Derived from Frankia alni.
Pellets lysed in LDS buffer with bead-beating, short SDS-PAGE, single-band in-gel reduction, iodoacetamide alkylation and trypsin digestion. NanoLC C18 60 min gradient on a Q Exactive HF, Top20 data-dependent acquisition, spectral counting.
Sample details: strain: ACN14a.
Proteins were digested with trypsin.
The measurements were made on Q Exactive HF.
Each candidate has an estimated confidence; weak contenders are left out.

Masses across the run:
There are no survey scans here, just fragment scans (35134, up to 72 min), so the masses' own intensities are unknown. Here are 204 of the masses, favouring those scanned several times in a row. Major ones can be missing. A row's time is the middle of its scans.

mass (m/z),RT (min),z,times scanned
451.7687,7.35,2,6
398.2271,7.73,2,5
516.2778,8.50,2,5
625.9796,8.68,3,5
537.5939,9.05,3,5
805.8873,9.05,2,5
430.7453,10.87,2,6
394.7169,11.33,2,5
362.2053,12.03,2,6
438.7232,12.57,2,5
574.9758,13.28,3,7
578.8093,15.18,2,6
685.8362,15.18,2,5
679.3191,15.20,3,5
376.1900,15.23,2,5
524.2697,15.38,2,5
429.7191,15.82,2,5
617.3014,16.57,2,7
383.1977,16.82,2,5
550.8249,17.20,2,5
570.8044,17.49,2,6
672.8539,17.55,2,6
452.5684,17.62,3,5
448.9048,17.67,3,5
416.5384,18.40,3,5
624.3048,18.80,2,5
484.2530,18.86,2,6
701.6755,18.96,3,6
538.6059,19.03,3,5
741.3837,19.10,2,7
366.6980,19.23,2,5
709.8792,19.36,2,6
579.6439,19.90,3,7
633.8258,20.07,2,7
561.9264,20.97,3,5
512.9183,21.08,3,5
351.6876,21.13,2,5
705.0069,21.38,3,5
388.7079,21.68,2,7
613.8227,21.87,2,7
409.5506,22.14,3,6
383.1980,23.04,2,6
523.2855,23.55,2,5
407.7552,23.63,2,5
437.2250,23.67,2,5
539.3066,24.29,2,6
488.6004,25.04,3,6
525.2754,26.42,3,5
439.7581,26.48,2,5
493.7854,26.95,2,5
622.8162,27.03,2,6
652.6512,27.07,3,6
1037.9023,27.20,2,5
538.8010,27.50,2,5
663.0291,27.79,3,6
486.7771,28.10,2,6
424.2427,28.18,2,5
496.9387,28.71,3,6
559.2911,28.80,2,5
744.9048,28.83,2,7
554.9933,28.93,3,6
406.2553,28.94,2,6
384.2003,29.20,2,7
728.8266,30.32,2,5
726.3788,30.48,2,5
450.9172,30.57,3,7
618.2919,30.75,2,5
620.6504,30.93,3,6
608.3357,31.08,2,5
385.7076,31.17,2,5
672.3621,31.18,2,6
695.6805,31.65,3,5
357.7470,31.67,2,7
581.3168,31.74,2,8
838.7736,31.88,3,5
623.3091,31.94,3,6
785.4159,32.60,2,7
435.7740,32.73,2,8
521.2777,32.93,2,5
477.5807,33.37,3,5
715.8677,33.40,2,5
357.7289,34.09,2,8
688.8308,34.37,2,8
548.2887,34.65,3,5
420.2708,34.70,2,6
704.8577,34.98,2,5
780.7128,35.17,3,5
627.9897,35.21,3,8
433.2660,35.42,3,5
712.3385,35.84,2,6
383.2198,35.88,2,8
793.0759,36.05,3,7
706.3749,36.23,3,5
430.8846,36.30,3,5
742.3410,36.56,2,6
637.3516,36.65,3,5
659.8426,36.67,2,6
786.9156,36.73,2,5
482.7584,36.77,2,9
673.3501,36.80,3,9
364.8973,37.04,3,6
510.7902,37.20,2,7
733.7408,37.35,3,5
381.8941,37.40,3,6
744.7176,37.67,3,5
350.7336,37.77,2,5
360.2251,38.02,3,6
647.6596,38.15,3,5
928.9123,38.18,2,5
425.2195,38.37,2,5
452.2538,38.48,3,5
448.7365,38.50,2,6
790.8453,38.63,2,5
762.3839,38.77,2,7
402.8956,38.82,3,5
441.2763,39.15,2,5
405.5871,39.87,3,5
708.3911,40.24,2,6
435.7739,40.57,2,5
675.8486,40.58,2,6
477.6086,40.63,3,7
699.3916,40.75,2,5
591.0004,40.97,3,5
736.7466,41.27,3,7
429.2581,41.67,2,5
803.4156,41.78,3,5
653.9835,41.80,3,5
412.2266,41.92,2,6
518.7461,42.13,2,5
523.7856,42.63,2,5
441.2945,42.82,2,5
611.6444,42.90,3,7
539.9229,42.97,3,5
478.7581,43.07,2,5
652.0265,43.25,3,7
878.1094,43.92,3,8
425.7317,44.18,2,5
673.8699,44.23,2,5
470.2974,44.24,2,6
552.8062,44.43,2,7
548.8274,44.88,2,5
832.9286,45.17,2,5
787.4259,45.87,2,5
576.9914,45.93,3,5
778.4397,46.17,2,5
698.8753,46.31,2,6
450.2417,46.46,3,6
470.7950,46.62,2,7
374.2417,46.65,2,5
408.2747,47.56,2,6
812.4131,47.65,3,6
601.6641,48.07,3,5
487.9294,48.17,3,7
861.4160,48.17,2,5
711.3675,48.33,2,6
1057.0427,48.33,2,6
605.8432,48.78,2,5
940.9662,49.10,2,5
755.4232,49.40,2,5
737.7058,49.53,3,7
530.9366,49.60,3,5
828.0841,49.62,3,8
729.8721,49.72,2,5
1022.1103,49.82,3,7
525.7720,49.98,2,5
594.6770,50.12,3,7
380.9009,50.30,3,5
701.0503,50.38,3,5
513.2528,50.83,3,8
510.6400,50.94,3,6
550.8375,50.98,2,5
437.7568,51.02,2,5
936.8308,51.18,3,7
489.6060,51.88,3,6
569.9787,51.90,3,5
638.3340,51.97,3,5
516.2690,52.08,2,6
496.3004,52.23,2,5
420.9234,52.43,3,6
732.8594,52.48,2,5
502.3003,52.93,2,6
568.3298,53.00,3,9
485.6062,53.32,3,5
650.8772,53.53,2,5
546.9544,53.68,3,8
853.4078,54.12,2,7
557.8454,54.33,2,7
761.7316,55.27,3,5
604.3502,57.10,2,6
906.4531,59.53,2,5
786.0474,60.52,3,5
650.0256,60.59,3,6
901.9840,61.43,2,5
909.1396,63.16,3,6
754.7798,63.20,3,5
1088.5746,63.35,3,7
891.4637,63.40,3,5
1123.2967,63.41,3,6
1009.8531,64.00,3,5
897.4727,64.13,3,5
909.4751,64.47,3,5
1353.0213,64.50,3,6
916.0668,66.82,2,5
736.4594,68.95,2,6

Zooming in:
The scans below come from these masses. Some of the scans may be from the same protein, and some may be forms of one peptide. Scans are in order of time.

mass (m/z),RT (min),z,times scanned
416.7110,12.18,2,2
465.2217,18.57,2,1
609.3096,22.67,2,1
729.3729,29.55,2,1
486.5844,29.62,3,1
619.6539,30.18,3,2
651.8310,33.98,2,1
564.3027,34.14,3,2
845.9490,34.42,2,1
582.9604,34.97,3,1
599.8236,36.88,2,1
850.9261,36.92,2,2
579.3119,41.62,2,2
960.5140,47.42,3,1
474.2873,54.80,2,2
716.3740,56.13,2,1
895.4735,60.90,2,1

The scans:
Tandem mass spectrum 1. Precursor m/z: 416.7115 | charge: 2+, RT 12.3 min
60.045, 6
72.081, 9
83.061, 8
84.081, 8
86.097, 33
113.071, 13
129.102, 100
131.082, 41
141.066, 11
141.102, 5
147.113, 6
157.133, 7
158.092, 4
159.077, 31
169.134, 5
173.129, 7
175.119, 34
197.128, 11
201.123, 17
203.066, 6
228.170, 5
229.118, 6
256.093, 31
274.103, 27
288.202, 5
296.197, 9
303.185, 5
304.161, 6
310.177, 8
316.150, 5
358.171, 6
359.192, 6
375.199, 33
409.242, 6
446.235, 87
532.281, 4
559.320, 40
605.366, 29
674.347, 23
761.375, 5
Fragment ions: 175.119 = y1 | 304.161 = y2 | 375.199 = y3 | 446.235 = y4 | 559.320 = y5 | 674.347 = y6 | 761.375 = y7 | 159.077 = b2 | 274.103 = b3 | 158.092 = y1-NH3 | 358.171 = y3-NH3 | 141.066 = b2-H2O | 256.093 = b3-H2O | 131.082 = a2 | 201.123 = DL-CO internal | 203.066 = SD internal | 229.118 = DL internal | 316.150 = SDL internal | 60.045 = imm. S | 86.097 = imm. L/I
Best candidate: ASDLAAER
Posterior probability: 99%
Source protein: Phosphoribosylaminoimidazole-succinocarboxamide synthase (purC, Q0RB96)

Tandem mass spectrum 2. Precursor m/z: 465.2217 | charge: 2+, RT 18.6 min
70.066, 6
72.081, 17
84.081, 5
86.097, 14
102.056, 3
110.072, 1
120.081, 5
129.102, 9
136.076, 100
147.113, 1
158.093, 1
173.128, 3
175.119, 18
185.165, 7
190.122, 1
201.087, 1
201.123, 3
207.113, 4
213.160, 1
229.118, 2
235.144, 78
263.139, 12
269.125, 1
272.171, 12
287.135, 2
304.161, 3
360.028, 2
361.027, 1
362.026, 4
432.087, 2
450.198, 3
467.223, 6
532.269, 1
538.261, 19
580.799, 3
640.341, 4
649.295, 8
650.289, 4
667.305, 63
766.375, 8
Fragment ions: 175.119 = y1 | 304.161 = y2 | 467.223 = y3 | 538.261 = y4 | 667.305 = y5 | 766.375 = y6 | 263.139 = b2 | 158.093 = y1-NH3 | 287.135 = y2-NH3 | 450.198 = y3-NH3 | 649.295 = y5-H2O | 235.144 = a2 | 201.087 = EA internal | 201.123 = VE-CO internal | 229.118 = VE internal | 72.081 = imm. V | 102.056 = imm. E | 136.076 = imm. Y
Best candidate: YVEAYER
Posterior probability: 99%
Source protein: Phosphoribosylaminoimidazole-succinocarboxamide synthase (purC, Q0RB96)

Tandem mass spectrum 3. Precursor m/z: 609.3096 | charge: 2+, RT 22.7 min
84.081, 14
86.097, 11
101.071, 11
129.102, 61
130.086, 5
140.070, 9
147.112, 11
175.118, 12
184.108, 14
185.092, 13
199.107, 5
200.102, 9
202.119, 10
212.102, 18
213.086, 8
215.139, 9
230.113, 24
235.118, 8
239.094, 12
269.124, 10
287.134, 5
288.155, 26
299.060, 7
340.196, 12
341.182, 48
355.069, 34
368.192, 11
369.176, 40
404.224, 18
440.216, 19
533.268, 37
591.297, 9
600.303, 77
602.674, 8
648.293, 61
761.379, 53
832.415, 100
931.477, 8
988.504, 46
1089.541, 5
Fragment ions: 175.118 = y1 | 404.224 = y4 | 533.268 = y5 | 648.293 = y6 | 761.379 = y7 | 832.415 = y8 | 931.477 = y9 | 988.504 = y10 | 1089.541 = y11 | 230.113 = b2 | 287.134 = b3 | 212.102 = b2-H2O | 213.086 = b2-NH3 | 269.124 = b3-H2O | 368.192 = b4-H2O | 369.176 = b4-NH3 | 440.216 = b5-NH3 | 101.071 = a1 | 202.119 = a2 | 600.303 = prec-H2O^2 | 86.097 = imm. L/I
Best candidate: QTGVAIDEGTAR
Posterior probability: 99%
Source protein: Hypothetical secreted protein (FRAAL5254, Q0RF63)

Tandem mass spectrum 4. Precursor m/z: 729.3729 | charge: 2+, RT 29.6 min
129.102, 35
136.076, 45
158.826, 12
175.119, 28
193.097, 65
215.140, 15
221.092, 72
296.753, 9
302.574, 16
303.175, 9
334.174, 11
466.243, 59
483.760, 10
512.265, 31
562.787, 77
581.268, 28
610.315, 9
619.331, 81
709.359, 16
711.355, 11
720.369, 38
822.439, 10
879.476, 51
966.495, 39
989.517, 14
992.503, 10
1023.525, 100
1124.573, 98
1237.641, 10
Fragment ions: 175.119 = y1 | 303.175 = y2 | 466.243 = y3 | 581.268 = y4 | 709.359 = y5 | 822.439 = y6 | 879.476 = y7 | 966.495 = y8 | 483.760 = y8^2 | 1023.525 = y9 | 512.265 = y9^2 | 1124.573 = y10 | 562.787 = y10^2 | 1237.641 = y11 | 619.331 = y11^2 | 221.092 = b2 | 334.174 = b3 | 992.503 = b10 | 610.315 = y11-H2O^2 | 193.097 = a2 | 720.369 = prec-H2O^2 | 215.140 = LT internal | 136.076 = imm. Y
Best candidate: GYLTGSGLKDYQR
Posterior probability: 99%
Source protein: Phosphoribosylaminoimidazole-succinocarboxamide synthase (purC, Q0RB96)

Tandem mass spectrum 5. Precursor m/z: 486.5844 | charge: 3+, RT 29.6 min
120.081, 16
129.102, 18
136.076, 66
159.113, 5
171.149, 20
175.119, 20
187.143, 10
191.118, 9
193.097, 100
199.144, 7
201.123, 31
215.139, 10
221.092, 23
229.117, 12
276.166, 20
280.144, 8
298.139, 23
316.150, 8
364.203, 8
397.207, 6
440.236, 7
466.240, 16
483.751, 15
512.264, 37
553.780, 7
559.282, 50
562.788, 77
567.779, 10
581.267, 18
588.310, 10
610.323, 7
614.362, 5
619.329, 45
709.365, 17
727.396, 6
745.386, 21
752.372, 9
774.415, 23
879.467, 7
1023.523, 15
The same neutral mass as scan 4, at another charge and at about the same time. Shared peaks include that scan's y4, y5, y7, y8^2, y9, y9^2, y10^2 and y11^2.
Fragment ions: 175.119 = y1 | 466.240 = y3 | 581.267 = y4 | 709.365 = y5 | 879.467 = y7 | 440.236 = y7^2 | 483.751 = y8^2 | 1023.523 = y9 | 512.264 = y9^2 | 562.788 = y10^2 | 619.329 = y11^2 | 221.092 = b2 | 553.780 = y10-H2O^2 | 610.323 = y11-H2O^2 | 193.097 = a2 | 187.143 = LT-CO internal | 215.139 = LT internal | 136.076 = imm. Y
Best candidate: GYLTGSGLKDYQR
Posterior probability: 99%
Source protein: Phosphoribosylaminoimidazole-succinocarboxamide synthase (purC, Q0RB96)

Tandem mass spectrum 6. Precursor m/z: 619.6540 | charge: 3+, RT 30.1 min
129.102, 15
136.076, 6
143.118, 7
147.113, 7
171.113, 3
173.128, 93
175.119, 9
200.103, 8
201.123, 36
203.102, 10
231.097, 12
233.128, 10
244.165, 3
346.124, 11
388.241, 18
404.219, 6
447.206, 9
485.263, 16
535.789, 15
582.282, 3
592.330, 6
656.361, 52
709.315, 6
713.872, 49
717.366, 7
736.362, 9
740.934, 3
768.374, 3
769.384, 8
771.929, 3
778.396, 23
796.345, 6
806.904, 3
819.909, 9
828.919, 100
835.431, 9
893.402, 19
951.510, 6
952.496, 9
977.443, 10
Fragment ions: 175.119 = y1 | 388.241 = y3 | 485.263 = y10^2 | 535.789 = y11^2 | 592.330 = y12^2 | 656.361 = y14^2 | 713.872 = y15^2 | 778.396 = y16^2 | 828.919 = y17^2 | 201.123 = b2 | 951.510 = y10-H2O | 952.496 = y10-NH3 | 819.909 = y17-H2O^2 | 173.128 = a2 | 143.118 = GL-CO internal | 171.113 = GL internal | 200.103 = AGA internal | 203.102 = TE-CO internal | 231.097 = TE internal | 346.124 = TED internal
Best candidate: TVTEDAGLTPVAGAADGRR
Posterior probability: 99%
Source protein: Hypothetical secreted protein (FRAAL5254, Q0RF63)

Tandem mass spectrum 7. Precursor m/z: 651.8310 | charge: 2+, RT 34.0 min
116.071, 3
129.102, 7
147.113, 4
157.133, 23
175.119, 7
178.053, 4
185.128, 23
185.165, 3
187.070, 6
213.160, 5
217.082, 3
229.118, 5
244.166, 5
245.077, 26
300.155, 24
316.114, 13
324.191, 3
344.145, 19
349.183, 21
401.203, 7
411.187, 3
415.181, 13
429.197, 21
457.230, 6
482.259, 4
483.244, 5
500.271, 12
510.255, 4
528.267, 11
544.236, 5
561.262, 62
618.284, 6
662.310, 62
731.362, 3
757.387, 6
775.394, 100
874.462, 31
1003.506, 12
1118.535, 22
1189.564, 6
Fragment ions: 175.119 = y1 | 349.183 = y3 | 561.262 = y5 | 662.310 = y6 | 775.394 = y7 | 874.462 = y8 | 1003.506 = y9 | 1118.535 = y10 | 1189.564 = y11 | 185.128 = b2 | 300.155 = b3 | 429.197 = b4 | 528.267 = b5 | 544.236 = y5-NH3 | 757.387 = y7-H2O | 411.187 = b4-H2O | 510.255 = b5-H2O | 157.133 = a2 | 401.203 = a4 | 500.271 = a5 | 185.165 = VL-CO internal | 187.070 = AD internal | 213.160 = VL internal | 217.082 = DE-CO internal | 229.118 = EV internal | 245.077 = DE internal | 316.114 = ADE internal | 344.145 = DEV internal | 415.181 = ADEV internal | 457.230 = DEVL internal
Best candidate: LADEVLTPDSSR
Posterior probability: 99%
Source protein: Phosphoribosylaminoimidazole-succinocarboxamide synthase (purC, Q0RB96)

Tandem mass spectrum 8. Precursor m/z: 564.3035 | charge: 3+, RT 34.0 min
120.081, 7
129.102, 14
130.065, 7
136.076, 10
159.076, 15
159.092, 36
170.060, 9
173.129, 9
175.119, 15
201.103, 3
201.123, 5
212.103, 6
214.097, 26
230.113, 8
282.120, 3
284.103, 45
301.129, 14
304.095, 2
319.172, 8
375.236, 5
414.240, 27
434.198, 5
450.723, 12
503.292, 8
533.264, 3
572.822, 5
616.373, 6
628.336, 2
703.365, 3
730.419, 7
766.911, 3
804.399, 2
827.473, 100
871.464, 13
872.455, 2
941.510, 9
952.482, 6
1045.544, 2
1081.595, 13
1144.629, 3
Fragment ions: 175.119 = y1 | 319.172 = y3 | 434.198 = y4 | 533.264 = y5 | 703.365 = y7 | 871.464 = y9 | 1081.595 = y11 | 766.911 = y16^2 | 159.076 = b2 | 230.113 = b3 | 1045.544 = b12 | 628.336 = y6-H2O | 212.103 = b3-H2O
Best candidate: TGAVSGHPLPAGLVDGSR
Posterior probability: 90%
Source protein: Phosphoribosylaminoimidazole-succinocarboxamide synthase (purC, Q0RB96)

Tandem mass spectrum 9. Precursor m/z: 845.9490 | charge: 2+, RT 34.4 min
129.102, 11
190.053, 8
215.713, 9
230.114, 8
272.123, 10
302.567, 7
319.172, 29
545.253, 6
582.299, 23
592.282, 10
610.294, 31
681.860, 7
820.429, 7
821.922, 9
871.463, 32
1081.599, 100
Same neutral mass as scan 8, in a different charge state and at about the same time. Shared peaks include that scan's b3, y3, y9 and y11.
Fragment ions: 319.172 = y3 | 871.463 = y9 | 1081.599 = y11 | 681.860 = y14^2 | 230.114 = b3 | 610.294 = b7 | 820.429 = b9 | 592.282 = b7-H2O | 582.299 = a7 | 272.123 = VDG internal
Best candidate: TGAVSGHPLPAGLVDGSR
Posterior probability: 90%
Source protein: Phosphoribosylaminoimidazole-succinocarboxamide synthase (purC, Q0RB96)

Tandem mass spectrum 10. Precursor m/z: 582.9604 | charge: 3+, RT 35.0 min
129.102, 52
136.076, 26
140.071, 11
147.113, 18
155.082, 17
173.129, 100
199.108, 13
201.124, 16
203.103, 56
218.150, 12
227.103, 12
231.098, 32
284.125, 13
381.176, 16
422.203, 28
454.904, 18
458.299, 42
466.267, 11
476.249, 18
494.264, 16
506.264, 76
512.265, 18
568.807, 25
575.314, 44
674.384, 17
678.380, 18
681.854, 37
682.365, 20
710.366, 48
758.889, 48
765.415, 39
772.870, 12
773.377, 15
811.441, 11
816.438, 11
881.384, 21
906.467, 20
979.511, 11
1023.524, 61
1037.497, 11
Fragment ions: 476.249 = y4 | 575.314 = y5 | 674.384 = y6 | 811.441 = y7 | 1023.524 = y9 | 512.265 = y9^2 | 568.807 = y10^2 | 681.854 = y12^2 | 710.366 = y13^2 | 758.889 = y14^2 | 506.264 = y14^3 | 231.098 = b2 | 203.103 = a2 | 284.125 = EPG internal | 381.176 = EPGP internal | 494.264 = PGPEL internal
Best candidate: TEPGPELPDHVVEATR
Posterior probability: 99%
Source protein: Phosphoribosylaminoimidazole-succinocarboxamide synthase (purC, Q0RB96)

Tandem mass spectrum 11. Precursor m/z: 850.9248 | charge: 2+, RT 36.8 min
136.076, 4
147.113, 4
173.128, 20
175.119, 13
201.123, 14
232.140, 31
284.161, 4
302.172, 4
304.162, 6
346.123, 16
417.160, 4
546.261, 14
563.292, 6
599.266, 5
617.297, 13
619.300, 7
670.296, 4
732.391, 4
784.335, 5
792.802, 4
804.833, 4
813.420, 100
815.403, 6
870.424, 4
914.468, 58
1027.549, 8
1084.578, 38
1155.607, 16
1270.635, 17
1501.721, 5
Relative to scan 6, the neutral mass is about 156.11 Da lighter. Recurring here: that scan's b2 and y1. Shifted by that mass: scan 6's y3 to 232.140 (y2 here).
Fragment ions: 175.119 = y1 | 232.140 = y2 | 546.261 = y6 | 617.297 = y7 | 813.420 = y9 | 914.468 = y10 | 1027.549 = y11 | 1084.578 = y12 | 1270.635 = y14 | 201.123 = b2 | 302.172 = b3 | 1155.607 = b12 | 284.161 = b3-H2O | 599.266 = b6-H2O | 870.424 = b9-H2O | 173.128 = a2 | 346.123 = TED internal | 417.160 = TEDA internal
Best candidate: TVTEDAGLTPVAGAADGR
Posterior probability: 99%
Source protein: Hypothetical secreted protein (FRAAL5254, Q0RF63)

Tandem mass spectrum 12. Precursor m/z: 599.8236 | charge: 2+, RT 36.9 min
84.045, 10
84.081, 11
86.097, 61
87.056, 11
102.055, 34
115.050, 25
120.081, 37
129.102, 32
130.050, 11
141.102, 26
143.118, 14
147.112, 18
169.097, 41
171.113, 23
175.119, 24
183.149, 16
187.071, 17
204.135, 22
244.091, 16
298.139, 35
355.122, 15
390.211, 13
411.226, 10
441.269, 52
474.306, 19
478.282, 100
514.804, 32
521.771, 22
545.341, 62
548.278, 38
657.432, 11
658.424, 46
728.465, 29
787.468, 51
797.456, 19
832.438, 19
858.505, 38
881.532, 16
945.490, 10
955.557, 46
Fragment ions: 175.119 = y1 | 474.306 = y4 | 545.341 = y5 | 658.424 = y6 | 787.468 = y7 | 858.505 = y8 | 955.557 = y9 | 478.282 = y9^2 | 115.050 = b2 | 244.091 = b3 | 87.056 = a2 | 141.102 = PA-CO internal | 169.097 = PA internal | 187.071 = GE internal | 298.139 = EPA internal | 411.226 = PAEI internal | 84.045 = imm. E-H2O | 86.097 = imm. L/I | 102.055 = imm. E
Best candidate: GGEPAEIATVVR
Posterior probability: 99%
Source protein: 3-oxacyl-ACP reductase (FRAAL0883, Q0RSB4)

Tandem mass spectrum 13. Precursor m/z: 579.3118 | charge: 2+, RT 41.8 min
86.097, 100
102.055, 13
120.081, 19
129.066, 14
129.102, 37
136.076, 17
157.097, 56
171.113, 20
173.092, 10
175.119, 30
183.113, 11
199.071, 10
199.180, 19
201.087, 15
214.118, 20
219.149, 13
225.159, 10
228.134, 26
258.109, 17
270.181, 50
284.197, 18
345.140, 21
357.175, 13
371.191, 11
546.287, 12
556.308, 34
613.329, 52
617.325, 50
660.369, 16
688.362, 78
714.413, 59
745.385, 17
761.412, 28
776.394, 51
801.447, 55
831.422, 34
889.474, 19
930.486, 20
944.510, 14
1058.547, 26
Fragment ions: 175.119 = y1 | 546.287 = y4 | 617.325 = y5 | 688.362 = y6 | 801.447 = y7 | 930.486 = y8 | 1058.547 = y10 | 157.097 = b2 | 228.134 = b3 | 357.175 = b4 | 129.102 = a2 | 129.066 = GA internal | 173.092 = AE-CO internal | 201.087 = AE internal | 258.109 = GAE internal | 371.191 = GAEL internal | 86.097 = imm. L/I | 102.055 = imm. E
Best candidate: VGAELAAELER
Posterior probability: 99%
Source protein: Phosphoribosylaminoimidazole-succinocarboxamide synthase (purC, Q0RB96)

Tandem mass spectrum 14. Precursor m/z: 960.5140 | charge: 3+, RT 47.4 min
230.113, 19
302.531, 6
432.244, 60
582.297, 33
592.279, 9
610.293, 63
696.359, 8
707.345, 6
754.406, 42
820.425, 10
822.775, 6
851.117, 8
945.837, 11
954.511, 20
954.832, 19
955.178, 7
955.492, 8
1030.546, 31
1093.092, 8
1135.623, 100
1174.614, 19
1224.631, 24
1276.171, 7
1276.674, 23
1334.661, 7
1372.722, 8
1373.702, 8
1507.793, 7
Against scan 9, the neutral mass is about 1188.64 Da heavier. Recurring here: that scan's b3, b7 and b9. Moved by the same mass, divided by the ion's charge: scan 9's y3 to 1507.793 (y14 here), y14^2 to 1276.171 (y25^2 here).
Fragment ions: 432.244 = y4 | 696.359 = y6 | 1507.793 = y14 | 754.406 = y14^2 | 1030.546 = y20^2 | 1135.623 = y22^2 | 1276.171 = y25^2 | 230.113 = b3 | 610.293 = b7 | 707.345 = b8 | 820.425 = b9 | 1372.722 = b15 | 1224.631 = b25^2 | 592.279 = b7-H2O | 582.297 = a7 | 954.511 = prec-H2O^3 | 954.832 = prec-NH3^3
Best candidate: TGAVSGHPLPAGLVDGSRLPSTIYTPSTK
Posterior probability: 90%
Source protein: Phosphoribosylaminoimidazole-succinocarboxamide synthase (purC, Q0RB96)

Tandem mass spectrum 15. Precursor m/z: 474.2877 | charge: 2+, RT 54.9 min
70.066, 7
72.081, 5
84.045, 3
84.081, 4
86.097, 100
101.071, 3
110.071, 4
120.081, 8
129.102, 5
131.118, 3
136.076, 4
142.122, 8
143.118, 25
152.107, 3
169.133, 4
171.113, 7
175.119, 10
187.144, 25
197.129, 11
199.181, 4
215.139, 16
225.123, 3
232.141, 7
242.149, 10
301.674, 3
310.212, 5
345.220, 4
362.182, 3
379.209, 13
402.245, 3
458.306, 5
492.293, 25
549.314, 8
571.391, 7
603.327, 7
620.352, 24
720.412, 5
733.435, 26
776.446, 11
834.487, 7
Fragment ions: 175.119 = y1 | 232.141 = y2 | 379.209 = y3 | 492.293 = y4 | 620.352 = y5 | 733.435 = y6 | 834.487 = y7 | 215.139 = b2 | 362.182 = y3-NH3 | 603.327 = y5-NH3 | 197.129 = b2-H2O | 310.212 = b3-H2O | 187.144 = a2 | 242.149 = LQ internal | 84.045 = imm. Q-NH3 | 86.097 = imm. L/I | 101.071 = imm. Q | 120.081 = imm. F
Best candidate: LTLQIFGR
Posterior probability: 99%
Source protein: Phosphoribosylaminoimidazole-succinocarboxamide synthase (purC, Q0RB96)

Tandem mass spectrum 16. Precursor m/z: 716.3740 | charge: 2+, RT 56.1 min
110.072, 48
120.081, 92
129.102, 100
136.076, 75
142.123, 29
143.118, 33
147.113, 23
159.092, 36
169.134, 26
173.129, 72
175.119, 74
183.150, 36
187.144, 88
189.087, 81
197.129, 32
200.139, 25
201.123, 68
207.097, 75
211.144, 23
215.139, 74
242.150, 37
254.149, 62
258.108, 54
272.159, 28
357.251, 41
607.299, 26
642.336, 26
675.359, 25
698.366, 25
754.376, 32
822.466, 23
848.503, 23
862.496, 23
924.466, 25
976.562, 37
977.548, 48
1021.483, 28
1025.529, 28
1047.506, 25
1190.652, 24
Fragment ions: 207.097 = y2 | 1047.506 = y9 | 215.139 = b2 | 272.159 = b3 | 1025.529 = b9 | 189.087 = y2-H2O | 197.129 = b2-H2O | 254.149 = b3-H2O | 187.144 = a2 | 120.081 = imm. F | 136.076 = imm. Y
Best candidate: LTGISFKDYLSTS
Posterior probability: 90%
Source protein: Phosphoribosylaminoimidazole-succinocarboxamide synthase (purC, Q0RB96)

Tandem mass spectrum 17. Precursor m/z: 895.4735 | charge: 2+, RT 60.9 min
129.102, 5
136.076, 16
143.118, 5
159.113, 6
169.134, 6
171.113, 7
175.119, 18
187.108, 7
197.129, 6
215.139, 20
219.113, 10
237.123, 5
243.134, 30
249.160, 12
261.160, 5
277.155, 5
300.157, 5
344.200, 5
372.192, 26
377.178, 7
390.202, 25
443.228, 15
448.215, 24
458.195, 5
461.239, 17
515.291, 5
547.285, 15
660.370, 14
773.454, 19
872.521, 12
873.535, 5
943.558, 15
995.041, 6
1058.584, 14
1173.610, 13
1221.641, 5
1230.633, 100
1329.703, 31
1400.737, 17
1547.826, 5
Fragment ions: 175.119 = y1 | 377.178 = y3 | 448.215 = y4 | 547.285 = y5 | 660.370 = y6 | 773.454 = y7 | 872.521 = y8 | 943.558 = y9 | 1058.584 = y10 | 1173.610 = y11 | 1230.633 = y12 | 1329.703 = y13 | 1400.737 = y14 | 243.134 = b2 | 390.202 = b3 | 461.239 = b4 | 372.192 = b3-H2O | 443.228 = b4-H2O | 215.139 = a2 | 143.118 = AV-CO internal | 171.113 = AV internal | 219.113 = FA internal | 261.160 = LF internal
Best candidate: ELFAVGDDAVLLVASDR
Posterior probability: 99%
Source protein: Phosphoribosylaminoimidazole-succinocarboxamide synthase (purC, Q0RB96)

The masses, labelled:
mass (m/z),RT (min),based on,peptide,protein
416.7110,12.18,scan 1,ASDLAAER,purC
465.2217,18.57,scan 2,YVEAYER,purC
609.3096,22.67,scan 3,QTGVAIDEGTAR,Hypothetical secreted protein (Q0RF63)
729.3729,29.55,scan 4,GYLTGSGLKDYQR,purC
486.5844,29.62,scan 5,GYLTGSGLKDYQR,purC
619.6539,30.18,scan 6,TVTEDAGLTPVAGAADGRR,Hypothetical secreted protein (Q0RF63)
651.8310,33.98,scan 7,LADEVLTPDSSR,purC
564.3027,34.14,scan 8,TGAVSGHPLPAGLVDGSR,purC
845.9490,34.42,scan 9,TGAVSGHPLPAGLVDGSR,purC
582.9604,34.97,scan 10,TEPGPELPDHVVEATR,purC
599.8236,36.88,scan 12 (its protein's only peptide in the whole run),GGEPAEIATVVR,3-oxacyl-ACP reductase (Q0RSB4) (rests on one peptide)
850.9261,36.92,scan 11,TVTEDAGLTPVAGAADGR,Hypothetical secreted protein (Q0RF63)
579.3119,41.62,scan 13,VGAELAAELER,purC
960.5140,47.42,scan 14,TGAVSGHPLPAGLVDGSRLPSTIYTPSTK,purC
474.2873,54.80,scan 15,LTLQIFGR,purC
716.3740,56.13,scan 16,LTGISFKDYLSTS,purC
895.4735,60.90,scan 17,ELFAVGDDAVLLVASDR,purC

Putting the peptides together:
- Scans 1, 2, 4, 5, 7, 8, 9, 10, 13, 14, 15, 16 and 17: 11 peptides of Phosphoribosylaminoimidazole-succinocarboxamide synthase (purC, Q0RB96). These scans cover residues 21-37, 115-156, 175-201, 222-233, 266-281 and 284-303 of its 303 residues.
- Scans 3, 6 and 11: 3 peptides of Hypothetical secreted protein (FRAAL5254, Q0RF63). These scans cover residues 42-53 and 146-164 of its 167 residues.